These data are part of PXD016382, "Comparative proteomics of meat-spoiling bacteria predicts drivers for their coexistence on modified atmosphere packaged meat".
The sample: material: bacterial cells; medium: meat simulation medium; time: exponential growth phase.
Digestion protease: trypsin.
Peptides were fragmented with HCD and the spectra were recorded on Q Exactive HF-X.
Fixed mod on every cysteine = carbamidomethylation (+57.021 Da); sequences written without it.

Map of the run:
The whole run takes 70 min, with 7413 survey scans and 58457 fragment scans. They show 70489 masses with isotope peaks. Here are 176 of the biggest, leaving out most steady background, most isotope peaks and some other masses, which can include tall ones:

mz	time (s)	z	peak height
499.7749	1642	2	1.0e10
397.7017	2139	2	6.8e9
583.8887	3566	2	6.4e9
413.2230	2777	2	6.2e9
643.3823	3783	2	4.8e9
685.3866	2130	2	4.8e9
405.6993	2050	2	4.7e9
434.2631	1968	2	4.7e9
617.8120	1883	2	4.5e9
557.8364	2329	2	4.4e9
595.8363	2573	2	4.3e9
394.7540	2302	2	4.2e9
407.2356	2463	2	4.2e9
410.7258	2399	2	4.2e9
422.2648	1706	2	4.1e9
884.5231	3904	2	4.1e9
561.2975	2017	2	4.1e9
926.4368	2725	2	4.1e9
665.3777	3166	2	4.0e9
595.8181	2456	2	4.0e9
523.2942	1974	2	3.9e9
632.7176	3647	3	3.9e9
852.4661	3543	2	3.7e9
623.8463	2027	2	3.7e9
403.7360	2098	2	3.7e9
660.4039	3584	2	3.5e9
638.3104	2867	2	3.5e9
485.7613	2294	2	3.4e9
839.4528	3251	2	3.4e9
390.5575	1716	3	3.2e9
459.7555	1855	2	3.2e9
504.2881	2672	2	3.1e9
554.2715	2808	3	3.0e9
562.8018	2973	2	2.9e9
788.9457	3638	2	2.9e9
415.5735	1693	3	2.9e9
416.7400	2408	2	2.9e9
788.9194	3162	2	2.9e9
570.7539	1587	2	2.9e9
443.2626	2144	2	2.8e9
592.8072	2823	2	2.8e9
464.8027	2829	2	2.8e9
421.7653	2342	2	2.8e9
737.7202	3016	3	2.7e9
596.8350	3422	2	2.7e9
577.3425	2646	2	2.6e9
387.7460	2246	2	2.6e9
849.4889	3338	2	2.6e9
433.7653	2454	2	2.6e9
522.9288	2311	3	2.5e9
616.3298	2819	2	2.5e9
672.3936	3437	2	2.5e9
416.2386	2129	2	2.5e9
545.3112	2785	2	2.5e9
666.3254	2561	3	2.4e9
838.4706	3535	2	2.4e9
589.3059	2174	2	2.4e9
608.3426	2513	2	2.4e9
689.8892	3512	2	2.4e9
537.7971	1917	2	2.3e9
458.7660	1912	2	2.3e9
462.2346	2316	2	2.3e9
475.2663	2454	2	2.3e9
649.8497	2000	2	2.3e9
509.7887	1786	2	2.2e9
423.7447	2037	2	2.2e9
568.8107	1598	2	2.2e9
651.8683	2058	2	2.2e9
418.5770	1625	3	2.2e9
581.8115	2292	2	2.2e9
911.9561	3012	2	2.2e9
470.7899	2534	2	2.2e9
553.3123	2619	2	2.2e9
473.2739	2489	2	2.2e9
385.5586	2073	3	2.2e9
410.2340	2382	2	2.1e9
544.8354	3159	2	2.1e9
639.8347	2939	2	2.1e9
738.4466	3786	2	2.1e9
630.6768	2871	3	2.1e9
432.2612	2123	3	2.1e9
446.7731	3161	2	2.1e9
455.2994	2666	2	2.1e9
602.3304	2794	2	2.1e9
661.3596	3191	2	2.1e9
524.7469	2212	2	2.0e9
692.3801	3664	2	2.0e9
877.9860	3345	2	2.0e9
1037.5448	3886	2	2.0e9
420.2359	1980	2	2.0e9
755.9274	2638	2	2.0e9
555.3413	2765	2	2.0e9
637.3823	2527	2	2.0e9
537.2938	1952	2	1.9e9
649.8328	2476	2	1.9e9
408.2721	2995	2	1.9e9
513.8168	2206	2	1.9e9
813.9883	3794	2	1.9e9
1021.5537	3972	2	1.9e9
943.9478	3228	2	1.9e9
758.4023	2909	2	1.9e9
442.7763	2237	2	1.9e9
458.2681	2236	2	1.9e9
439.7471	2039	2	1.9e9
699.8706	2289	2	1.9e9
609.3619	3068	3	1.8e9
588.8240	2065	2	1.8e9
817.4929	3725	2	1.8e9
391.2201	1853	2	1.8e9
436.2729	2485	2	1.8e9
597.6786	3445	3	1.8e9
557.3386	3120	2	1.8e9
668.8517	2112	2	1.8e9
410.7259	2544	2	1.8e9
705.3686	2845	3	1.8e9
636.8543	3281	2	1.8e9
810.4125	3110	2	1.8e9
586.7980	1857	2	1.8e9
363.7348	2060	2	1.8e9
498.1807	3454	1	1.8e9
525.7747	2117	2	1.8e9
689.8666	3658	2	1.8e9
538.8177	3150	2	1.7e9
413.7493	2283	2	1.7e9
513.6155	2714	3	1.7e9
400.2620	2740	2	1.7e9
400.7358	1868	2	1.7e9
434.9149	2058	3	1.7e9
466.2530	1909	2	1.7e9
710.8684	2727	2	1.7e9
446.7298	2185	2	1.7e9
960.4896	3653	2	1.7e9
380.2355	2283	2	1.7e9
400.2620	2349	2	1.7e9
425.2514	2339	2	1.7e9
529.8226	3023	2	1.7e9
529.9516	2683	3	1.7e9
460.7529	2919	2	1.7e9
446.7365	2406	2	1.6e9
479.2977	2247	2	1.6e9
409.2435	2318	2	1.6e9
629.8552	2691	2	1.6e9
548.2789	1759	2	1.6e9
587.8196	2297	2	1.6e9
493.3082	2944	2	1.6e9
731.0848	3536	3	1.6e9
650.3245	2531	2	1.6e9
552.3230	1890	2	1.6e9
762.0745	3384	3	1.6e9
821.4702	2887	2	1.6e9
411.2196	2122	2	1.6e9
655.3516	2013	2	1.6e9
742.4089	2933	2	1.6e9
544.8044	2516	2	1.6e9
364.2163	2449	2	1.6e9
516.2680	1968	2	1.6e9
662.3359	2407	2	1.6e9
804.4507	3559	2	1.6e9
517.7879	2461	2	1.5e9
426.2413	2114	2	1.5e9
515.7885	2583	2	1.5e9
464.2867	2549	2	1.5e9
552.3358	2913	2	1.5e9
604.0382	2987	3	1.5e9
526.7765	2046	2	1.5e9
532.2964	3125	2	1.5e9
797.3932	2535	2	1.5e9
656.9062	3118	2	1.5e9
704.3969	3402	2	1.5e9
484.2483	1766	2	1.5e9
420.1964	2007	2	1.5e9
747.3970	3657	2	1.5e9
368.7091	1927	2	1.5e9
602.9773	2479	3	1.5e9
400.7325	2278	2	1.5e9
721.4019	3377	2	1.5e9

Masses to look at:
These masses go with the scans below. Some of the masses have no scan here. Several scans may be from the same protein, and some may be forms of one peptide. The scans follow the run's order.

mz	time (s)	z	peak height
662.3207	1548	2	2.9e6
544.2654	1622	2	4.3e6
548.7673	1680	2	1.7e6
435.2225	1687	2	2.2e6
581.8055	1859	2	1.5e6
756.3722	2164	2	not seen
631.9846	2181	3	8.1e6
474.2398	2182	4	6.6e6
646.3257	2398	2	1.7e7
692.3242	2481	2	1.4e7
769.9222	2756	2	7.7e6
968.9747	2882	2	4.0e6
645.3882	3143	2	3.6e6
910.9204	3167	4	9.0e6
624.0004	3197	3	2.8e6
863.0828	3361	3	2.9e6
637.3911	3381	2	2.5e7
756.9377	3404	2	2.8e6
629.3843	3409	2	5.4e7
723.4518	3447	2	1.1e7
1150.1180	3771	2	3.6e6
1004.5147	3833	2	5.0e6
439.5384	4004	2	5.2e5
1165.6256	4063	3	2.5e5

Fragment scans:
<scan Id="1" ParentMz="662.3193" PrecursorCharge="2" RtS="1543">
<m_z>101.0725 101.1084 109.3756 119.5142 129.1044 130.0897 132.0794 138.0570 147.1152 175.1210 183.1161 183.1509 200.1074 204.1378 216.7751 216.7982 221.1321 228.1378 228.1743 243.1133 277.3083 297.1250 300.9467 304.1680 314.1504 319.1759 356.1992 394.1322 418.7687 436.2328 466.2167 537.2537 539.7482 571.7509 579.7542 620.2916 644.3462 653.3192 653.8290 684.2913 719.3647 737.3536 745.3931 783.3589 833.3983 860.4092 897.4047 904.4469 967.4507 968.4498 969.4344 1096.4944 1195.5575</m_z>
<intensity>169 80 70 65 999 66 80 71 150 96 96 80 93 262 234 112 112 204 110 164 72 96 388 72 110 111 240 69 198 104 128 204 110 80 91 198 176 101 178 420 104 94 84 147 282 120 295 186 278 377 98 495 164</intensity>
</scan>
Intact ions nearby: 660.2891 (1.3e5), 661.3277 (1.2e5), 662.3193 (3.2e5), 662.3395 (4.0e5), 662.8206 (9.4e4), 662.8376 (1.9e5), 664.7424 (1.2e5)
Peaks accounted for:
ion	m/z
y1	175.1210
y3	319.1759
y4	466.2167
y5	537.2537
y6	684.2913
y7	783.3589
y8	897.4047
y9	968.4498
y10	1096.4944
b2	228.1378
b3	356.1992
y6-CH4SO	620.2916
y7-CH4SO	719.3647
y9-CH4SO	904.4469
y10-H2O²⁺	539.7482
parent-H2O²⁺	653.3192
internal-NQA	314.1504
immonium Q	101.0725
Peptide candidates:
* LNQANVM[Oxidation]AM[Oxidation]SGR (99%)
From: Potassium-transporting ATPase ATP-binding subunit (kdpB, A0A2X0RXI4)

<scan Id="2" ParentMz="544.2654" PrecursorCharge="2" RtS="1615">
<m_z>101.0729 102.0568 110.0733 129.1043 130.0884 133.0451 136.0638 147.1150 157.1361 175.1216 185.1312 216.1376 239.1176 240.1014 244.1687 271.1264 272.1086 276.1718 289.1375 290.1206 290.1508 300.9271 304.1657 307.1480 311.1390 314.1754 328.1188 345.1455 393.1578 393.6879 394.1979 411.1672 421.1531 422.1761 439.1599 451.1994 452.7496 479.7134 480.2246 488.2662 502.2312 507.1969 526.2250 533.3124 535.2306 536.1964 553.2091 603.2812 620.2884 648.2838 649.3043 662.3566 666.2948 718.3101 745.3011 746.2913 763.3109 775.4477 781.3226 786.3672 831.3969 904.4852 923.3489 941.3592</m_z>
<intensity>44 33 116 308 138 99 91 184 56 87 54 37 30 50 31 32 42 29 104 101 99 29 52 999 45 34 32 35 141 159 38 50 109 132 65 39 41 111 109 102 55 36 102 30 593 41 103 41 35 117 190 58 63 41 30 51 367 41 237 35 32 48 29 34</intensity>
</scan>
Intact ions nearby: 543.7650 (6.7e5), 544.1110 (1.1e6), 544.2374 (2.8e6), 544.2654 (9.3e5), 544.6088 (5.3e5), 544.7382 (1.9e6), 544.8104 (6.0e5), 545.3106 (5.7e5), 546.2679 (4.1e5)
Peaks accounted for:
ion	m/z
y1	175.1216
y2	290.1508
y4	502.2312
y5	603.2812
y6	718.3101
y7	831.3969
b2-H2O	239.1176
b2-NH3	240.1014
a1	101.0729
Peptide candidates:
* QQIDTPN[Deamidated]DR (85%)
From: ABC transporter ATP-binding protein (CNY62_02695, A0A1D2L7Y9)

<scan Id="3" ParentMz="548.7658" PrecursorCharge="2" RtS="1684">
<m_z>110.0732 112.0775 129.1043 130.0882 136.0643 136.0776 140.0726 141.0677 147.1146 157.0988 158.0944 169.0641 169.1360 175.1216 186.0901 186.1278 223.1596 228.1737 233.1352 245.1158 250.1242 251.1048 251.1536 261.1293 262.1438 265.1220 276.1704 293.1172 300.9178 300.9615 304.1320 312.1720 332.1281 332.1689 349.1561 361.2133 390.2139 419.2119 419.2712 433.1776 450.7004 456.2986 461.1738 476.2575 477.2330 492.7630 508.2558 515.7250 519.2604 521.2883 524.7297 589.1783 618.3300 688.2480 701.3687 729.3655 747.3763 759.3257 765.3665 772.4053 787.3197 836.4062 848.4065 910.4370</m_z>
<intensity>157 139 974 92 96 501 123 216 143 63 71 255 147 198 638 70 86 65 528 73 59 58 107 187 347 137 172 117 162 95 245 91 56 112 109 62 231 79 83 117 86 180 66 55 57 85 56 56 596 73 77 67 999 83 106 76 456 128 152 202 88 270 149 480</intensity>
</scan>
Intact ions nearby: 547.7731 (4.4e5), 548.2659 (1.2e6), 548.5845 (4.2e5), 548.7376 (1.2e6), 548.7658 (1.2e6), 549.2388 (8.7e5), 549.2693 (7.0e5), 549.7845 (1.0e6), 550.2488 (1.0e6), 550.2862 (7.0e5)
Peaks accounted for:
ion	m/z
y1	175.1216
y4	390.2139
y5	519.2604
y6	618.3300
y7	765.3665
y8	836.4062
b2	261.1293
b3	332.1689
y1-NH3	158.0944
y7-CH4SO	701.3687
y8-CH4SO	772.4053
a2	233.1352
Peptide candidates:
* M[Oxidation]IAM[Oxidation]VEGSAR (90%)
From: Potassium-transporting ATPase ATP-binding subunit (kdpB, A0A2X0RXI4)

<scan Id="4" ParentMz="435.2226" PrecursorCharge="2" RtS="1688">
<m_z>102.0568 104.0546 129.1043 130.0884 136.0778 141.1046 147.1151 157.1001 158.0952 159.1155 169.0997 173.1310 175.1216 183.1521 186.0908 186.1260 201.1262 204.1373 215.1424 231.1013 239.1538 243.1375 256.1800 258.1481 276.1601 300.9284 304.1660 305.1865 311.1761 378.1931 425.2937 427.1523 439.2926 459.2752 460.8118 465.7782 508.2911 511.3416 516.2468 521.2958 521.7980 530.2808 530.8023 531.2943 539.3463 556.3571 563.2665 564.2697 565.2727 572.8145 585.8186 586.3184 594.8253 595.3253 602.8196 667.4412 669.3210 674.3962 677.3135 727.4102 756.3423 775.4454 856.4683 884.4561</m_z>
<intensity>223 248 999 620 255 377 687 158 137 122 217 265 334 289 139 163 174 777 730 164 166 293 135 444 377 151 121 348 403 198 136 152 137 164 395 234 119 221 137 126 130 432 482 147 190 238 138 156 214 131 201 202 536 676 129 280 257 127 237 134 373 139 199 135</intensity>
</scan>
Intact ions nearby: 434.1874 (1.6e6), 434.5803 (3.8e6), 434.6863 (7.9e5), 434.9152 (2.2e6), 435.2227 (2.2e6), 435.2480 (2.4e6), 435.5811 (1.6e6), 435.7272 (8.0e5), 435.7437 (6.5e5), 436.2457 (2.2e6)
Peaks accounted for:
ion	m/z
y1	147.1151
y2	276.1601
y5	669.3210
b2	201.1262
y1-H2O	129.1043
y1-NH3	130.0884
y2-H2O	258.1481
a2	173.1310
immonium E	102.0568
immonium Y	136.0778
Peptide candidates:
* LSYTEEK (98%)
From: ABC transporter ATP-binding protein (CNY62_02695, A0A1D2L7Y9)

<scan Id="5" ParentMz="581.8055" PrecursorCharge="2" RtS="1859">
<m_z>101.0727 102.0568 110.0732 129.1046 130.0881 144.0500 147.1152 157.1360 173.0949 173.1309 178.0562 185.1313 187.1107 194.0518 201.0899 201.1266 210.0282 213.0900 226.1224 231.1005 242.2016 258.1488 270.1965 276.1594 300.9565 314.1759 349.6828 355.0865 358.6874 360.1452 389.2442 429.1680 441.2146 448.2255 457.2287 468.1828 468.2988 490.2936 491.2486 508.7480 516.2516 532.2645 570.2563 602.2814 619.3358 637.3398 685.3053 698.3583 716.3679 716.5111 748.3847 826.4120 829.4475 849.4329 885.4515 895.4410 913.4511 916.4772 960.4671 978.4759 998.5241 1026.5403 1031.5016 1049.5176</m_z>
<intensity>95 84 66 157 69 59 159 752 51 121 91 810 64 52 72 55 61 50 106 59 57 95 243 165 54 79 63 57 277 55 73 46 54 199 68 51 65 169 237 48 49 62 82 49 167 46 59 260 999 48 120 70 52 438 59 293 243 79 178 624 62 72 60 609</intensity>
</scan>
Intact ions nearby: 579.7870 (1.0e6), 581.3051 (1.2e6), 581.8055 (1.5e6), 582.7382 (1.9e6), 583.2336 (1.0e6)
Peaks accounted for:
ion	m/z
y1	147.1152
y2	276.1594
y3	389.2442
y4	490.2936
y5	619.3358
y6	748.3847
y7	849.4329
y8	978.4759
y9	1049.5176
b2	185.1313
b3	314.1759
y1-H2O	129.1046
y1-NH3	130.0881
y2-H2O	258.1488
y8-H2O	960.4671
y9-H2O	1031.5016
y9-H2O²⁺	516.2516
a2	157.1360
internal-AE-CO	173.0949
internal-AE	201.0899
internal-ET-H2O	213.0900
internal-ET	231.1005
internal-ETE	360.1452
immonium E	102.0568
Peptide candidates:
* IAETEETIEK (99%)
From: ABC transporter ATP-binding protein (CNY62_02695, A0A1D2L7Y9)

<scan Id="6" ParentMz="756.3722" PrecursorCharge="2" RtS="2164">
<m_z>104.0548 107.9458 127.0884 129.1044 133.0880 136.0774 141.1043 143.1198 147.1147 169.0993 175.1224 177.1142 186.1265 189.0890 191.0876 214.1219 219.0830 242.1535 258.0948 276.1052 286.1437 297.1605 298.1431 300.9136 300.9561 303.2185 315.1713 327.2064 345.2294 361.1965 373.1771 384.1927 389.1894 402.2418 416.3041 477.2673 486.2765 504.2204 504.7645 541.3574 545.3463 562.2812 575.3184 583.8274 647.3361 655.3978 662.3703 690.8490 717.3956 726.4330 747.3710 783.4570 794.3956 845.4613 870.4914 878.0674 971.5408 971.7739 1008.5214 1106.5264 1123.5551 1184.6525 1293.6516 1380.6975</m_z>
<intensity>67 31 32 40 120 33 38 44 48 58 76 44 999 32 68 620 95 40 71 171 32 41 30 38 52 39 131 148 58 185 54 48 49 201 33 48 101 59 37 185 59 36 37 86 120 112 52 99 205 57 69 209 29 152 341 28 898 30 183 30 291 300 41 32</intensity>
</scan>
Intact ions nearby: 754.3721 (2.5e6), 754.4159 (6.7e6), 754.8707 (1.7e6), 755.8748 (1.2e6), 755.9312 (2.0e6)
Peaks accounted for:
ion	m/z
y1	147.1147
y2	303.2185
y3	416.3041
y4	545.3463
y6	717.3956
y7	845.4613
y8	1008.5214
y8²⁺	504.7645
y9	1123.5551
y9²⁺	562.2812
y11	1293.6516
y11²⁺	647.3361
y12	1380.6975
y12²⁺	690.8490
b2	219.0830
b3	276.1052
b4	389.1894
b5	504.2204
y1-H2O	129.1044
y9-NH3	1106.5264
b3-H2O	258.0948
a2	191.0876
a4	361.1965
parent-H2O²⁺	747.3710
internal-GID	286.1437
internal-SGID	373.1771
immonium M	104.0548
immonium Y	136.0774
Peptide candidates:
* MSGIDYQGDEIRK (99%)
From: Potassium-transporting ATPase ATP-binding subunit (kdpB, A0A2X0RXI4)

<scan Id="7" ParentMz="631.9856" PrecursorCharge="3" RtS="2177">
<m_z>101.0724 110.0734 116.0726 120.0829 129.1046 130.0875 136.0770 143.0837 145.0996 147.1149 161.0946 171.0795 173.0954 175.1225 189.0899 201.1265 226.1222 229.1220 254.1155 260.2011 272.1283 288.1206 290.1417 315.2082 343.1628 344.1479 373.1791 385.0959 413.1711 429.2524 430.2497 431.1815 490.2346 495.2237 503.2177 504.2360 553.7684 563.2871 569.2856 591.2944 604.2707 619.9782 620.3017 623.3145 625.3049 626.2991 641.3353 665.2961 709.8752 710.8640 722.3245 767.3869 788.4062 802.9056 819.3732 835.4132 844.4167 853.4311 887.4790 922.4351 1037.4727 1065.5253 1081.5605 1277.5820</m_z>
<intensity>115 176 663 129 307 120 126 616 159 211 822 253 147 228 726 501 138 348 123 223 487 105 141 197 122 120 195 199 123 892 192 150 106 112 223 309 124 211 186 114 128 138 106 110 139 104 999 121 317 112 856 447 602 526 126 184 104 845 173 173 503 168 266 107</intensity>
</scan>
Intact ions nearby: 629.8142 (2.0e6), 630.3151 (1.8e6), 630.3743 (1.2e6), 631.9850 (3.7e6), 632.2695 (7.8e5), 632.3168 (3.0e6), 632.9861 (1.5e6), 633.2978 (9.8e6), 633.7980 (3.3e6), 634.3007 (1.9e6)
Peaks accounted for:
ion	m/z
y1	147.1149
y4	429.2524
y6	641.3353
y7	788.4062
y8	887.4790
y10	1081.5605
y13²⁺	709.8752
y14²⁺	767.3869
y15²⁺	802.9056
y16²⁺	853.4311
b2	189.0899
b3	290.1417
b10²⁺	504.2360
b11²⁺	553.7684
y1-H2O	129.1046
y1-NH3	130.0875
b2-H2O	171.0795
b3-H2O	272.1283
b4-H2O	343.1628
a2	161.0946
internal-TA-CO	145.0996
internal-TA	173.0954
internal-PQ	226.1222
internal-PDGPQ	495.2237
immonium Q	101.0724
immonium H	110.0734
immonium F	120.0829
Peptide candidates:
* STTADSHLGHVFPDGPQK (99%)
From: Peptide methionine sulfoxide reductase MsrB (msrB, A0A1D2L049)

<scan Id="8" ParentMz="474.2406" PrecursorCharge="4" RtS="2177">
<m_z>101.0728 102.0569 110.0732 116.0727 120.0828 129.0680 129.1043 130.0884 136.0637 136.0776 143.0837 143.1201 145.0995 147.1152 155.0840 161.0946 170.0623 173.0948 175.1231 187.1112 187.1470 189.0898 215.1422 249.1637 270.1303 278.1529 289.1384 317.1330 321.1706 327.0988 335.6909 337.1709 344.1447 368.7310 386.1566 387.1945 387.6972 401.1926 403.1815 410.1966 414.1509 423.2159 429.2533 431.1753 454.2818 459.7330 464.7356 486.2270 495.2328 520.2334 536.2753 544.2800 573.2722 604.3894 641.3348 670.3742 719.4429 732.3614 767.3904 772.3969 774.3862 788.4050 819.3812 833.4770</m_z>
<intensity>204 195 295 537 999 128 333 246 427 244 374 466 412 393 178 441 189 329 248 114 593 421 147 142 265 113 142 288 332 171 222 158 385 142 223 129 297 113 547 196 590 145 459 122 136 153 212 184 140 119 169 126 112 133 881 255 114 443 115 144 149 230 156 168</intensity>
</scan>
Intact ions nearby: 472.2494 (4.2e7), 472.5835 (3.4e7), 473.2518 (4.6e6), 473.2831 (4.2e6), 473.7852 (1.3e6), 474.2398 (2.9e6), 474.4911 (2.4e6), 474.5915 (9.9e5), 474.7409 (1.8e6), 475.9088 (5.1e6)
Same neutral mass as scan 7, in a different charge state and at about the same time. Shared peaks include scan 7's b2, y1, y4, y6, y7 and y14²⁺.
Peaks accounted for:
ion	m/z
y1	147.1152
y4	429.2533
y5	544.2800
y6	641.3348
y6²⁺	321.1706
y7	788.4050
y14²⁺	767.3904
b2	189.0898
y1-H2O	129.1043
y1-NH3	130.0884
b10-H2O²⁺	495.2328
a2	161.0946
immonium Q	101.0728
immonium H	110.0732
immonium F	120.0828
Peptide candidates:
* STTADSHLGHVFPDGPQK (90%)
From: Peptide methionine sulfoxide reductase MsrB (msrB, A0A1D2L049)

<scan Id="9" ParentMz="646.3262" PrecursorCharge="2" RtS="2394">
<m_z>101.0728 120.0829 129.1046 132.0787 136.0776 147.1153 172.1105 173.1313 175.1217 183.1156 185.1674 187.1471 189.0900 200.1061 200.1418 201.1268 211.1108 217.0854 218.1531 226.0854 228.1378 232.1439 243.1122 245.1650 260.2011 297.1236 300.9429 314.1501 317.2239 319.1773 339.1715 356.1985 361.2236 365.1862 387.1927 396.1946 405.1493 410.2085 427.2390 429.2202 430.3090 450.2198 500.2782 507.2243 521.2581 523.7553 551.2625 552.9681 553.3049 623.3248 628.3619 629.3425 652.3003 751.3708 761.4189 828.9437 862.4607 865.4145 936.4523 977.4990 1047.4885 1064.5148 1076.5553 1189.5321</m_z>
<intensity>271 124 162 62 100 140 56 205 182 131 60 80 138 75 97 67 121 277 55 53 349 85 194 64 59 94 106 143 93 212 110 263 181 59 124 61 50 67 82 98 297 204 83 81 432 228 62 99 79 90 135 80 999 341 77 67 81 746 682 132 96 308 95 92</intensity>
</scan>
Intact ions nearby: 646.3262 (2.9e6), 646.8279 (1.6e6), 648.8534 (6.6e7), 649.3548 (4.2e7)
Relative to scan 1, the neutral mass is about 31.99 Da lighter. Shared peaks include scan 1's b2, b3, y1 and y3. Shifted by that mass: scan 1's y6 to 652.3003, y7 to 751.3708, y8 to 865.4145, y9 to 936.4523, y10 to 1064.5148.
Peaks accounted for:
ion	m/z
y1	175.1217
y2	232.1439
y3	319.1773
y4	450.2198
y5	521.2581
y6	652.3003
y7	751.3708
y8	865.4145
y9	936.4523
y10	1064.5148
b2	228.1378
b3	356.1985
b4	427.2390
y10-NH3	1047.4885
y10-H2O²⁺	523.7553
b2-NH3	211.1108
b3-NH3	339.1715
b4-NH3	410.2085
b6-NH3	623.3248
a2	200.1418
internal-QA-CO	172.1105
internal-QA	200.1061
internal-NQ	243.1122
internal-NQA	314.1501
immonium Q	101.0728
Peptide candidates:
* LNQANVMAMSGR (99%)
From: Potassium-transporting ATPase ATP-binding subunit (kdpB, A0A2X0RXI4)

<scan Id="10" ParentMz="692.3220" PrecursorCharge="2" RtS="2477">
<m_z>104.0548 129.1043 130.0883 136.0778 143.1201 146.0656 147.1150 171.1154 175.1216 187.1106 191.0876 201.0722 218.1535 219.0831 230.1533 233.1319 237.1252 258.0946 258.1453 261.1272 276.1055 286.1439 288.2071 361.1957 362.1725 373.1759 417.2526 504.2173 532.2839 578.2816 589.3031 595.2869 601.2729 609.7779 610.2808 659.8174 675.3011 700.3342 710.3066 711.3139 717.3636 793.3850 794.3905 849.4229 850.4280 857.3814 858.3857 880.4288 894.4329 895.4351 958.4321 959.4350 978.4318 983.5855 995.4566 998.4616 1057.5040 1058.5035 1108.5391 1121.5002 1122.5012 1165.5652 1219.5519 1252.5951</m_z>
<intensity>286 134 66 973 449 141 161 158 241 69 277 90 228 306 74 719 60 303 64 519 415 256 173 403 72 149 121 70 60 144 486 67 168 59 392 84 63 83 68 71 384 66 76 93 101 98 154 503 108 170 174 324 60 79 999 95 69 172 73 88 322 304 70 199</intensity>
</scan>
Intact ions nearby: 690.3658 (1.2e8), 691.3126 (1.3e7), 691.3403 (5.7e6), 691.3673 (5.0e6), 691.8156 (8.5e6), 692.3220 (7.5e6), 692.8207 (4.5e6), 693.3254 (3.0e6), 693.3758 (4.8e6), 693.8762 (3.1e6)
Relative to scan 6, this peptide measures about 128.10 Da lighter. Shared peaks include scan 6's b2, b3 and b5. Shifted by that mass: scan 6's y2 to 175.1216 (y1 here), y3 to 288.2071 (y2 here), y4 to 417.2526 (y3 here), y6 to 589.3031 (y5 here), y7 to 717.3636 (y6 here).
Peaks accounted for:
ion	m/z
y1	175.1216
y2	288.2071
y3	417.2526
y4	532.2839
y5	589.3031
y6	717.3636
y7	880.4288
y8	995.4566
y9	1108.5391
y10	1165.5652
y11	1252.5951
b2	219.0831
b3	276.1055
b5	504.2173
y6-NH3	700.3342
y8-NH3	978.4318
b2-H2O	201.0722
b3-H2O	258.0946
a2	191.0876
internal-GI-CO	143.1201
internal-GI	171.1154
internal-GID	286.1439
internal-SGID	373.1759
immonium M	104.0548
immonium Y	136.0778
Peptide candidates:
* MSGIDYQGDEIR (99%)
From: Potassium-transporting ATPase ATP-binding subunit (kdpB, A0A2X0RXI4)
Likely interfering peptide: YPYTFDM[Oxidation]TEAK, charge 2, m/z 691.31; its peaks: y1 147.1150, y2 218.1535, b2 261.1272, y5 595.2869, y7 857.3814, y8 958.4321, y9 1121.5002

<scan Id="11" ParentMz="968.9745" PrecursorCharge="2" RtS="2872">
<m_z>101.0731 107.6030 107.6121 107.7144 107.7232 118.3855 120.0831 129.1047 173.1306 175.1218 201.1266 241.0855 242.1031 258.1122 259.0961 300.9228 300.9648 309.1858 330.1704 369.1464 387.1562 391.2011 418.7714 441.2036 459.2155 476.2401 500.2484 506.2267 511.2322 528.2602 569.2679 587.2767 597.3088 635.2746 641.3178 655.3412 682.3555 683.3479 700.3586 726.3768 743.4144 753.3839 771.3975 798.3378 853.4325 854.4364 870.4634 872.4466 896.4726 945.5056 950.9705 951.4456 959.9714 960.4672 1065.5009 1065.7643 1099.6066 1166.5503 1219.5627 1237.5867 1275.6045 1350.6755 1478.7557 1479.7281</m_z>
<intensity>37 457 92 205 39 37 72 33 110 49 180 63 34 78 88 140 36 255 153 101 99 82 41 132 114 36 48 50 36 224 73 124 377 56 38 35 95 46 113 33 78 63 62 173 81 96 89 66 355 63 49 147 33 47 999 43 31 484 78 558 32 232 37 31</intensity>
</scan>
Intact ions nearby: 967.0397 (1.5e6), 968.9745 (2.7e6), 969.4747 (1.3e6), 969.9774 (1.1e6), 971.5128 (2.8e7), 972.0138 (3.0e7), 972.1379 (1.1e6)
Peaks accounted for:
ion	m/z
y1	175.1218
y3	391.2011
y4	506.2267
y5	635.2746
y6	798.3378
y9	1065.5009
y10	1166.5503
y11	1237.5867
y12	1350.6755
b2	201.1266
b3	330.1704
b4	459.2155
b5	587.2767
b6	700.3586
b7	771.3975
b8	872.4466
b4-H2O	441.2036
b5-H2O	569.2679
b6-H2O	682.3555
b7-H2O	753.3839
b8-H2O	854.4364
a2	173.1306
parent-H2O²⁺	959.9714
parent-NH3²⁺	960.4672
internal-EE-H2O	241.0855
internal-EQ	258.1122
internal-EE	259.0961
internal-EEQ-H2O	369.1464
internal-EEQ	387.1562
immonium Q	101.0731
Peptide candidates:
* SLEEQLATPAVYEDSER (99%)
From: ABC transporter ATP-binding protein (CNY62_02695, A0A1D2L7Y9)

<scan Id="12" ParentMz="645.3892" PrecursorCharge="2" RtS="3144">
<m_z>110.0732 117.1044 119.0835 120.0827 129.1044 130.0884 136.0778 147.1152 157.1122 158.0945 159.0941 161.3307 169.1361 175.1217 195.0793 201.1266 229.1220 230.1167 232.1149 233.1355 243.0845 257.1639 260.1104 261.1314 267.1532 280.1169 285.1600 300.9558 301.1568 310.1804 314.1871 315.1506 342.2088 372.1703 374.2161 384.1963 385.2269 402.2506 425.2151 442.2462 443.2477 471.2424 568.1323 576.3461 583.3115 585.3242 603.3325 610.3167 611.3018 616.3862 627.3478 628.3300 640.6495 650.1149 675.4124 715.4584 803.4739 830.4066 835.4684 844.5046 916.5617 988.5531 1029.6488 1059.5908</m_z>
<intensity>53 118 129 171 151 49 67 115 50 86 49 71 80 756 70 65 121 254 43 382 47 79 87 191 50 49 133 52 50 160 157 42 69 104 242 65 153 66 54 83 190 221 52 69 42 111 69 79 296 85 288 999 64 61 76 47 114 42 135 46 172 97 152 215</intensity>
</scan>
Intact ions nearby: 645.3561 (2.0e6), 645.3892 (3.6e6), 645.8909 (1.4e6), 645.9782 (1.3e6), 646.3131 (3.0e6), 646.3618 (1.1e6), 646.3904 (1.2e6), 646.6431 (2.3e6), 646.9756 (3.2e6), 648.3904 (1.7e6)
Peaks accounted for:
ion	m/z
y1	147.1152
y5	576.3461
y6	675.4124
y7	803.4739
y8	916.5617
y9	1029.6488
b2	261.1314
b3	374.2161
y1-H2O	129.1044
y1-NH3	130.0884
a2	233.1355
Peptide candidates:
* M[Oxidation]ILLQVSQLTK (99%)
From: ABC transporter ATP-binding protein (CNY62_02695, A0A1D2L7Y9)

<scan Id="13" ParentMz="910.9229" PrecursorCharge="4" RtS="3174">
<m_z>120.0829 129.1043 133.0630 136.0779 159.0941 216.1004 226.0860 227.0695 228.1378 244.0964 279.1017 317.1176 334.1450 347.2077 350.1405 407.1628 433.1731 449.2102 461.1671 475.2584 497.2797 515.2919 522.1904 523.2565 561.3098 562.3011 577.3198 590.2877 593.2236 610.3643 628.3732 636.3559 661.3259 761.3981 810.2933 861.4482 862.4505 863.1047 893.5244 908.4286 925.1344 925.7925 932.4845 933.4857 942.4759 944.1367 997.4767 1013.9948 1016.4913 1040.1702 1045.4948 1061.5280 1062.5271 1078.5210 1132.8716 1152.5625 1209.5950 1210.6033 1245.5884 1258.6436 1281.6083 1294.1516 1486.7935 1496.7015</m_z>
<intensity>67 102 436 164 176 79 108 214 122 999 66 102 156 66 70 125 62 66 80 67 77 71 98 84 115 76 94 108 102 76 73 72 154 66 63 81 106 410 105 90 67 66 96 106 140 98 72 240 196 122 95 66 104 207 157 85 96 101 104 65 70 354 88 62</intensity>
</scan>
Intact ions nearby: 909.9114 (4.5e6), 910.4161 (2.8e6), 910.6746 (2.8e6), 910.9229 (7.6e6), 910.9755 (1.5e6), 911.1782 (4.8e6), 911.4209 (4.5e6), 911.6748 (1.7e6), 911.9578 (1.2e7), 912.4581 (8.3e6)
Peaks accounted for:
ion	m/z
y5	577.3198
y8	908.4286
y9	1045.4948
y9²⁺	523.2565
y11	1245.5884
y18²⁺	1013.9948
y23²⁺	1294.1516
y23³⁺	863.1047
y24³⁺	925.1344
y25³⁺	944.1367
y26³⁺	997.4767
y27³⁺	1016.4913
y28³⁺	1040.1702
y29³⁺	1078.5210
y30³⁺	1132.8716
b2	244.0964
b3	407.1628
b4	522.1904
b5	593.2236
b7	810.2933
b2-H2O	226.0860
b2-NH3	227.0695
a2	216.1004
internal-IN	228.1378
internal-YD	279.1017
internal-YDA	350.1405
internal-GCGW	461.1671
internal-PSFTK	561.3098
immonium F	120.0829
immonium Y	136.0779
immonium W	159.0941
Peptide candidates:
* DQYDAGCGWPSFTKPINQTEVAEHTDDTLGMR with an M+1 precursor (90%)
From: Peptide methionine sulfoxide reductase MsrB (msrB, A0A1D2L049)

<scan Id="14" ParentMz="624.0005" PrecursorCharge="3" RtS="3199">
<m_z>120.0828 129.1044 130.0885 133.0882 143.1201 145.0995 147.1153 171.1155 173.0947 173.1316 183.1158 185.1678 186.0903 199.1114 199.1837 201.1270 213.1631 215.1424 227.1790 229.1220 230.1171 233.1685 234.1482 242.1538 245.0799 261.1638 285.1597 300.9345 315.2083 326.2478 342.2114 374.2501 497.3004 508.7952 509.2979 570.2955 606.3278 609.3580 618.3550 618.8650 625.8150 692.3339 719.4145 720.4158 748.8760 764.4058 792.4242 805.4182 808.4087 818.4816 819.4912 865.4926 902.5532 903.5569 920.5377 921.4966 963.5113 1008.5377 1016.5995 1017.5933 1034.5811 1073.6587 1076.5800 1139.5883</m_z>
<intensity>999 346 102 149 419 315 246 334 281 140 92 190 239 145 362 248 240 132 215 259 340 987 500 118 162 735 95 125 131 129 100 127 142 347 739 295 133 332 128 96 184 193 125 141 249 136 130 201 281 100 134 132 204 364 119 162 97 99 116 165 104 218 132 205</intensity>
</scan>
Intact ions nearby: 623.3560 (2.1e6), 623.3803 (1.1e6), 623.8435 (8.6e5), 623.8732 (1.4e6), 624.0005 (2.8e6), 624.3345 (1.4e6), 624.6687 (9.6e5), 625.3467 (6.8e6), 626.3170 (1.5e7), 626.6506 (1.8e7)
Peaks accounted for:
ion	m/z
y1	147.1153
y2	234.1482
y10	1139.5883
y10²⁺	570.2955
y12²⁺	692.3339
y13²⁺	748.8760
y14²⁺	805.4182
b2	261.1638
b3	374.2501
y1-H2O	129.1044
y1-NH3	130.0885
y11-H2O²⁺	625.8150
a2	233.1685
immonium F	120.0828
Peptide candidates:
* FLILDEPTNHLDIDSK (90%)
From: ABC transporter ATP-binding protein (CNY62_02695, A0A1D2L7Y9)

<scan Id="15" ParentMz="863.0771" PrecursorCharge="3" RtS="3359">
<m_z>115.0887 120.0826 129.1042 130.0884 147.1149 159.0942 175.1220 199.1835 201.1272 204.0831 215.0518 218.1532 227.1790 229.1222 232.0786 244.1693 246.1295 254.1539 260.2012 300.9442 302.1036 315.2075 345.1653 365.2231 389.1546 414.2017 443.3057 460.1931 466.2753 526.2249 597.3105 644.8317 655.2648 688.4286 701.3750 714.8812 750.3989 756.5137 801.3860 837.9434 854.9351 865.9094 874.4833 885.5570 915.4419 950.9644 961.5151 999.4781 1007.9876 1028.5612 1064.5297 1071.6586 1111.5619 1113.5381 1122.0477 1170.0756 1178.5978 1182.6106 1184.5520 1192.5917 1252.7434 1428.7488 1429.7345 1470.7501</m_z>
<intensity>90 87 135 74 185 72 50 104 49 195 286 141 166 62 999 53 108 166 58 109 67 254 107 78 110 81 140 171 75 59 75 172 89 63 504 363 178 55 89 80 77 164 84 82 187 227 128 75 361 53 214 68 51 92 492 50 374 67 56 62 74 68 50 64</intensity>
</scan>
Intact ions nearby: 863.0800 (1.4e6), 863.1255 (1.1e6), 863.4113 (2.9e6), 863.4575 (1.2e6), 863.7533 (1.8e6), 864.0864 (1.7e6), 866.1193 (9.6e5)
Peaks accounted for:
ion	m/z
y1	147.1149
y2	218.1532
y3	365.2231
y4	466.2753
y5	597.3105
y10	1184.5520
y13²⁺	801.3860
y14²⁺	865.9094
y15²⁺	915.4419
y16²⁺	950.9644
y17²⁺	1007.9876
y18²⁺	1064.5297
y19²⁺	1122.0477
y20²⁺	1178.5978
b2	232.0786
b3	345.1653
b4	460.1931
y1-H2O	129.1042
y1-NH3	130.0884
y2-NH3	201.1272
y17-NH3²⁺	999.4781
y19-NH3²⁺	1113.5381
y20-NH3²⁺	1170.0756
a2	204.0831
internal-ID	229.1222
internal-CID	389.1546
internal-DLNA	414.2017
immonium F	120.0826
Peptide candidates:
* ACIDLNAVEFNRPMEETMTFAK (90%)
From: 5-dehydro-2-deoxygluconokinase (iolC, A0A1D2KH85)

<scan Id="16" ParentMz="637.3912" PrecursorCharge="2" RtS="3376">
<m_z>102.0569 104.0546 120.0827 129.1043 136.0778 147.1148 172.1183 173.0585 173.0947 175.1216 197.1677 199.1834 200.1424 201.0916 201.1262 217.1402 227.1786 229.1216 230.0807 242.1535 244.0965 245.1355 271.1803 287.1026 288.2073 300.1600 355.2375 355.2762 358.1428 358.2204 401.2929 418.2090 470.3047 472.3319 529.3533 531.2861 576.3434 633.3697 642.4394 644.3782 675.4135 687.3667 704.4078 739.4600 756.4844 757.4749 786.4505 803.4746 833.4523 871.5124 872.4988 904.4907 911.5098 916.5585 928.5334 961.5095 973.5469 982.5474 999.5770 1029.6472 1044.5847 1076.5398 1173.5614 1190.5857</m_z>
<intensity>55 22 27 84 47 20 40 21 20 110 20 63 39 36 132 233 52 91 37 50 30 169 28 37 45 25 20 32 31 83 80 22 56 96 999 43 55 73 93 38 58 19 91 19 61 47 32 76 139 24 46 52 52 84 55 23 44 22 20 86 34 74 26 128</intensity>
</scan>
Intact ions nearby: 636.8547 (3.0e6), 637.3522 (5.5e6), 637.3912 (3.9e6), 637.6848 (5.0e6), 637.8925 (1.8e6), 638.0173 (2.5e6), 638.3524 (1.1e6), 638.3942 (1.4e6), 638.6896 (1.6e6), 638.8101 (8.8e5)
Relative to scan 12, the neutral mass is about 16.00 Da lighter. The peaks in common include that scan's y1, y5, y6, y7, y8 and y9. Shifted by that mass: scan 12's b2 to 245.1355, b3 to 358.2204.
Peaks accounted for:
ion	m/z
y1	147.1148
y5	576.3434
y6	675.4135
y7	803.4746
y8	916.5585
y9	1029.6472
b2	245.1355
b3	358.2204
y1-H2O	129.1043
y7-NH3	786.4505
a2	217.1402
internal-LLQ	355.2375
immonium M	104.0546
Peptide candidates:
* MILLQVSQLTK (99%)
From: ABC transporter ATP-binding protein (CNY62_02695, A0A1D2L7Y9)
Likely interfering peptide: DLATDLIINER, charge 2, m/z 636.85; its peaks: y1 175.1216, b2 229.1216, b3 300.1600, y3 418.2090, y5 644.3782, y7 872.4988, y8 973.5469, y9 1044.5847

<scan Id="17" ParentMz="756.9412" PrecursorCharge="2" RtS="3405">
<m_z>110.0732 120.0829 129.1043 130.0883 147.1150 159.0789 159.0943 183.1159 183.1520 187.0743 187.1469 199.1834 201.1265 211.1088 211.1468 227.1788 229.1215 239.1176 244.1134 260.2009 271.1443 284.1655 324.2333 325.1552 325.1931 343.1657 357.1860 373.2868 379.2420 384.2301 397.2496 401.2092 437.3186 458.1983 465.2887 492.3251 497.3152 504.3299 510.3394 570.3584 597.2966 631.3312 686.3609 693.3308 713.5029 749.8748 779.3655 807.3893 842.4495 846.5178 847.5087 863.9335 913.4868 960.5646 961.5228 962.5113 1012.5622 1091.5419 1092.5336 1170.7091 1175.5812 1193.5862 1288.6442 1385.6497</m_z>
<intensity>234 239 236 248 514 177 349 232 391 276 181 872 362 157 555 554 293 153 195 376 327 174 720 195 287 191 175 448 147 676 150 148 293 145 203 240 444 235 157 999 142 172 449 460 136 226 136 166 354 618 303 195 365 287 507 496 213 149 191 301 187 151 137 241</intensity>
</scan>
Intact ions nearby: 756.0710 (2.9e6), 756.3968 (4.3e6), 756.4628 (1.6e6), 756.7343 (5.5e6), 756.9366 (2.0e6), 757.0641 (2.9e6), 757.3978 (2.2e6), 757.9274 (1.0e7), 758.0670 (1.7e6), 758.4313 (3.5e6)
Peaks accounted for:
ion	m/z
y1	147.1150
y8	846.5178
y9	960.5646
y11	1170.7091
b2	229.1215
b3	343.1657
y1-H2O	129.1043
y1-NH3	130.0883
b2-H2O	211.1088
b3-H2O	325.1552
a2	201.1265
immonium F	120.0829
Peptide candidates:
* EVNPLNPVVFTVGK (90%)
From: Putative amidohydrolase, amaA (BTBSAS_40081, A0A2X0QXY6)
Likely interfering peptide: ILFEVAGVPEDVAR, charge 2, m/z 757.93; its peaks: b2 227.1788, y6 686.3609, y8 842.4495, y9 913.4868, y10 1012.5622

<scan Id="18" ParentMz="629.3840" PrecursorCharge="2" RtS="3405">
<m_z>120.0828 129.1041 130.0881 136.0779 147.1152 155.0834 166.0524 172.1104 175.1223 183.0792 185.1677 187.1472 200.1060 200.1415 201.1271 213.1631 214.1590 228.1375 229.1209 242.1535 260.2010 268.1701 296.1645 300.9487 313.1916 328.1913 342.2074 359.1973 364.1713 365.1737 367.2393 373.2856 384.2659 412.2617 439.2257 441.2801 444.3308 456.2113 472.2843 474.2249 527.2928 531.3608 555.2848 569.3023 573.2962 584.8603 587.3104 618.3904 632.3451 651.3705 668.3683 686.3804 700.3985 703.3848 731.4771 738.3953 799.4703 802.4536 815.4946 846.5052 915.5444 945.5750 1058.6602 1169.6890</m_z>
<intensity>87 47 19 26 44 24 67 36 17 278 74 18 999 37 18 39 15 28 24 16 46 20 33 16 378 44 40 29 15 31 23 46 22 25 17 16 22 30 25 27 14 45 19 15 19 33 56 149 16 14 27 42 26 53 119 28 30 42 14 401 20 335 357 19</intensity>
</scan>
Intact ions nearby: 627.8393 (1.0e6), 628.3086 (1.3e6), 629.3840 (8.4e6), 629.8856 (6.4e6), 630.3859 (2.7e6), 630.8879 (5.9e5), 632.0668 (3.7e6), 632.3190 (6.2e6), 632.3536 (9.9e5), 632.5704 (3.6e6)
Peaks accounted for:
ion	m/z
y1	147.1152
y2	260.2010
y3	373.2856
y5	531.3608
y6	618.3904
y7	731.4771
y8	846.5052
y9	945.5750
y10	1058.6602
b2	200.1060
b3	313.1916
b4	412.2617
b5	527.2928
y1-H2O	129.1041
y1-NH3	130.0881
y11-NH3	1169.6890
y11-H2O²⁺	584.8603
b2-NH3	183.0792
b3-NH3	296.1645
a2	172.1104
a4	384.2659
internal-LV-CO	185.1677
internal-IS	201.1271
internal-LV	213.1631
internal-QL-CO	214.1590
internal-DI	229.1209
internal-QL	242.1535
internal-LVD	328.1913
internal-ISSA	359.1973
internal-LVDI	441.2801
Peptide candidates:
* AQLVDISSALLK (99%)
From: Potassium-transporting ATPase ATP-binding subunit (kdpB, A0A2X0RXI4)

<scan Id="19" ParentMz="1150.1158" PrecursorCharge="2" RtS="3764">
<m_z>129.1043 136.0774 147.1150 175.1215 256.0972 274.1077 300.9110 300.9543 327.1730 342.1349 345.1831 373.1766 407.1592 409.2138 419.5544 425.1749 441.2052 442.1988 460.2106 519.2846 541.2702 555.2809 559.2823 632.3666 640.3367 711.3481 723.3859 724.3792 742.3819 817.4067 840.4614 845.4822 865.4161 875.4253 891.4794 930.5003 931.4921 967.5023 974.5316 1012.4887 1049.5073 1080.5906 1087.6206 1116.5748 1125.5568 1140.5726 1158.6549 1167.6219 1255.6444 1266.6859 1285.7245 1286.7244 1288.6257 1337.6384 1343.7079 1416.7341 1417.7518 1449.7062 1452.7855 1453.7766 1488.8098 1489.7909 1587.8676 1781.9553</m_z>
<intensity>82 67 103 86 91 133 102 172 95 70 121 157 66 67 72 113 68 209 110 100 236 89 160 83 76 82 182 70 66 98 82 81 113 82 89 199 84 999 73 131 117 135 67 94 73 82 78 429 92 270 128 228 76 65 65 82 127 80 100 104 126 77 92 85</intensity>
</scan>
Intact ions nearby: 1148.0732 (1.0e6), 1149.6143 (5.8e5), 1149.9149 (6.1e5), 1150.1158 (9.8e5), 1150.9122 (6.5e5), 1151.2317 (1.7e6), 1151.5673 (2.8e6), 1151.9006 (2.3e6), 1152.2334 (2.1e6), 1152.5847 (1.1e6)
Peaks accounted for:
ion	m/z
y1	175.1215
y7	875.4253
y9	1116.5748
y11	1343.7079
y15	1781.9553
y15²⁺	891.4794
Peptide candidates:
* LFGAEPVLENIQLEIQTNDR (90%)
From: ABC transporter ATP-binding protein (CNY62_02695, A0A1D2L7Y9)

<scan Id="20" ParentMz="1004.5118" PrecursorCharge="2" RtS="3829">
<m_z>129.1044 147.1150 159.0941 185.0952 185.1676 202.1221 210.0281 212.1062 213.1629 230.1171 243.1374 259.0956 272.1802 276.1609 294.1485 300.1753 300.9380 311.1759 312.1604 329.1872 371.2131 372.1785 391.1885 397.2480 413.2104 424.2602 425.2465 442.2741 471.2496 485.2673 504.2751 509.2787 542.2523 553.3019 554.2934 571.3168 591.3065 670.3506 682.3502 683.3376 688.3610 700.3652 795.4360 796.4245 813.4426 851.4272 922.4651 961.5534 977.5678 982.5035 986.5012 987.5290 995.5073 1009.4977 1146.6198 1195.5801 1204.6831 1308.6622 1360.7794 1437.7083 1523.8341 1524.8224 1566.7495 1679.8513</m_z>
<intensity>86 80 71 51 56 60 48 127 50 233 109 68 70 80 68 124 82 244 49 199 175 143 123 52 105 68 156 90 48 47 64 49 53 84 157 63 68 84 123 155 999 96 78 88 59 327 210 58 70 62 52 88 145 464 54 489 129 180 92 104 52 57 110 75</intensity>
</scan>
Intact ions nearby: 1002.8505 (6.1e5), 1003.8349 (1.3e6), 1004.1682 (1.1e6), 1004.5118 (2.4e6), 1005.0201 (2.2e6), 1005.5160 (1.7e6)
Peaks accounted for:
ion	m/z
y1	147.1150
y2	276.1609
y3	391.1885
y4	504.2751
y5	591.3065
y6	688.3610
y7	851.4272
y8	922.4651
y9	1009.4977
y10	1195.5801
y11	1308.6622
y12	1437.7083
y13	1566.7495
y14	1679.8513
b2	230.1171
b3	329.1872
b4	442.2741
b5	571.3168
b6	700.3652
b7	813.4426
y1-H2O	129.1044
y6-H2O	670.3506
b2-H2O	212.1062
b3-H2O	311.1759
b3-NH3	312.1604
b4-H2O	424.2602
b4-NH3	425.2465
b5-H2O	553.3019
b5-NH3	554.2934
b6-H2O	682.3502
b6-NH3	683.3376
b7-H2O	795.4360
b7-NH3	796.4245
b8-NH3	982.5035
a2	202.1221
parent-H2O²⁺	995.5073
internal-PS	185.0952
internal-VL-CO	185.1676
internal-VL	213.1629
internal-LE	243.1374
internal-EE	259.0956
internal-LW-CO	272.1802
internal-LW	300.1753
internal-PSLD	413.2104
internal-VLEE	471.2496
internal-LEEL	485.2673
internal-PSLDE	542.2523
immonium W	159.0941
Peptide candidates:
* QTVLEELWSAYPSLDEK (99%)
From: ABC transporter ATP-binding protein (CNY62_02695, A0A1D2L7Y9)

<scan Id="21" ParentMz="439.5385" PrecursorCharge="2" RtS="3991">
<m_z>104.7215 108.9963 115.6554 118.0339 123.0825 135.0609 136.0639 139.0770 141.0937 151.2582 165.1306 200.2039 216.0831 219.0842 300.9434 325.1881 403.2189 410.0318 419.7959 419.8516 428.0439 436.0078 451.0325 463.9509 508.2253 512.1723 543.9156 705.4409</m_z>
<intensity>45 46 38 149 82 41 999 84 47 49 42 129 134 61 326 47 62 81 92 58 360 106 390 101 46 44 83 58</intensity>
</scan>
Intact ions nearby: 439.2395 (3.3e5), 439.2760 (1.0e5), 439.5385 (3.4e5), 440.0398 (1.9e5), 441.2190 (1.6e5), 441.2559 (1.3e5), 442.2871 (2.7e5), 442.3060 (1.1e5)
Peaks accounted for: no ion series assigned
Peptide candidates: unidentified

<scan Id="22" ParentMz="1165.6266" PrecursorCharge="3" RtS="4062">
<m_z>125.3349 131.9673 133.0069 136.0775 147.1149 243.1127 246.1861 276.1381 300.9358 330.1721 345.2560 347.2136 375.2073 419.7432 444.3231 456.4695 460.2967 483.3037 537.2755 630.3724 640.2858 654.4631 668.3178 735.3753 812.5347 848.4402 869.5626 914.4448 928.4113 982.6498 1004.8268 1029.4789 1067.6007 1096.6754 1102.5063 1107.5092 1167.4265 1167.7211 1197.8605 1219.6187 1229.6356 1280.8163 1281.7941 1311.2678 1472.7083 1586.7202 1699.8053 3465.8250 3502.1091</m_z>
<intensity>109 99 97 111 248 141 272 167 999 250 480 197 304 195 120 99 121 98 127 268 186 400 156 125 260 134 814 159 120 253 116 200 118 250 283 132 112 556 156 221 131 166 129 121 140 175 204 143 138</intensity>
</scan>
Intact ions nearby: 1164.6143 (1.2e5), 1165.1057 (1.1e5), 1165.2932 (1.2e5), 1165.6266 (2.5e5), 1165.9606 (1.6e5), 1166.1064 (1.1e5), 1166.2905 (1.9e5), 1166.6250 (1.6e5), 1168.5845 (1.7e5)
Peaks accounted for:
ion	m/z
y1	147.1149
y2	246.1861
y3	345.2560
y4	444.3231
y6	654.4631
y8	812.5347
y9	869.5626
y10	982.6498
y11	1096.6754
y12	1167.7211
y13	1280.8163
b2	276.1381
b3	375.2073
b10	1102.5063
y10-NH3²⁺	483.3037
a3	347.2136
internal-NQ	243.1127
immonium Y	136.0775
Peptide candidates:
* QFVSAAGYDYPVACETIVNQIANLGGTPLVVVK with an M+1 precursor (85%)
From: Potassium-transporting ATPase ATP-binding subunit (kdpB, A0A2X0RXI4)

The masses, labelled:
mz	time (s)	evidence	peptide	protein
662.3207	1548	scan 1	LNQANVM[Oxidation]AM[Oxidation]SGR	kdpB
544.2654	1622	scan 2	QQIDTPN[Deamidated]DR	ABC transporter ATP-binding protein (A0A1D2L7Y9)
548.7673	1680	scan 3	M[Oxidation]IAM[Oxidation]VEGSAR	kdpB
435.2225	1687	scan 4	LSYTEEK	ABC transporter ATP-binding protein (A0A1D2L7Y9)
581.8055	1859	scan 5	IAETEETIEK	ABC transporter ATP-binding protein (A0A1D2L7Y9)
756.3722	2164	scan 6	MSGIDYQGDEIRK	kdpB
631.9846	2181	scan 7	STTADSHLGHVFPDGPQK	msrB
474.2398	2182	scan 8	STTADSHLGHVFPDGPQK	msrB
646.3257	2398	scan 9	LNQANVMAMSGR	kdpB
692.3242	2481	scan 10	MSGIDYQGDEIR	kdpB
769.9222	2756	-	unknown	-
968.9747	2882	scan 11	SLEEQLATPAVYEDSER	ABC transporter ATP-binding protein (A0A1D2L7Y9)
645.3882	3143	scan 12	M[Oxidation]ILLQVSQLTK	ABC transporter ATP-binding protein (A0A1D2L7Y9)
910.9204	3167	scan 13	DQYDAGCGWPSFTKPINQTEVAEHTDDTLGMR with an M+1 precursor	msrB
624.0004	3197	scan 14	FLILDEPTNHLDIDSK	ABC transporter ATP-binding protein (A0A1D2L7Y9)
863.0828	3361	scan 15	ACIDLNAVEFNRPMEETMTFAK	iolC
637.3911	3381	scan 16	MILLQVSQLTK	ABC transporter ATP-binding protein (A0A1D2L7Y9)
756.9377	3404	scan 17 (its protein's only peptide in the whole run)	EVNPLNPVVFTVGK	Putative amidohydrolase, amaA (A0A2X0QXY6) (rests on one peptide)
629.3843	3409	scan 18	AQLVDISSALLK	kdpB
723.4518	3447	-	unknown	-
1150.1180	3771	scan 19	LFGAEPVLENIQLEIQTNDR	ABC transporter ATP-binding protein (A0A1D2L7Y9)
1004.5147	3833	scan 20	QTVLEELWSAYPSLDEK	ABC transporter ATP-binding protein (A0A1D2L7Y9)
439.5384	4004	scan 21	unknown	-
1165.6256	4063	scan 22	QFVSAAGYDYPVACETIVNQIANLGGTPLVVVK with an M+1 precursor	kdpB

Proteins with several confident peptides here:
- Scans 1, 3, 6, 9, 10, 18 and 22: 6 peptides of Potassium-transporting ATPase ATP-binding subunit (kdpB, A0A2X0RXI4). These scans cover residues 111-122, 198-207, 283-294, 384-396 and 404-436 of its 683 residues.
- Scans 2, 4, 5, 11, 12, 14, 16, 19 and 20: 8 peptides of ABC transporter ATP-binding protein (CNY62_02695, A0A1D2L7Y9). These scans cover residues 1-31, 103-119, 409-425, 468-483, 554-562, 564-570 and 590-599 of its 642 residues.
- Scans 7, 8 and 13: 2 peptides of Peptide methionine sulfoxide reductase MsrB (msrB, A0A1D2L049). These scans cover residues 57-88 and 94-111 of its 145 residues.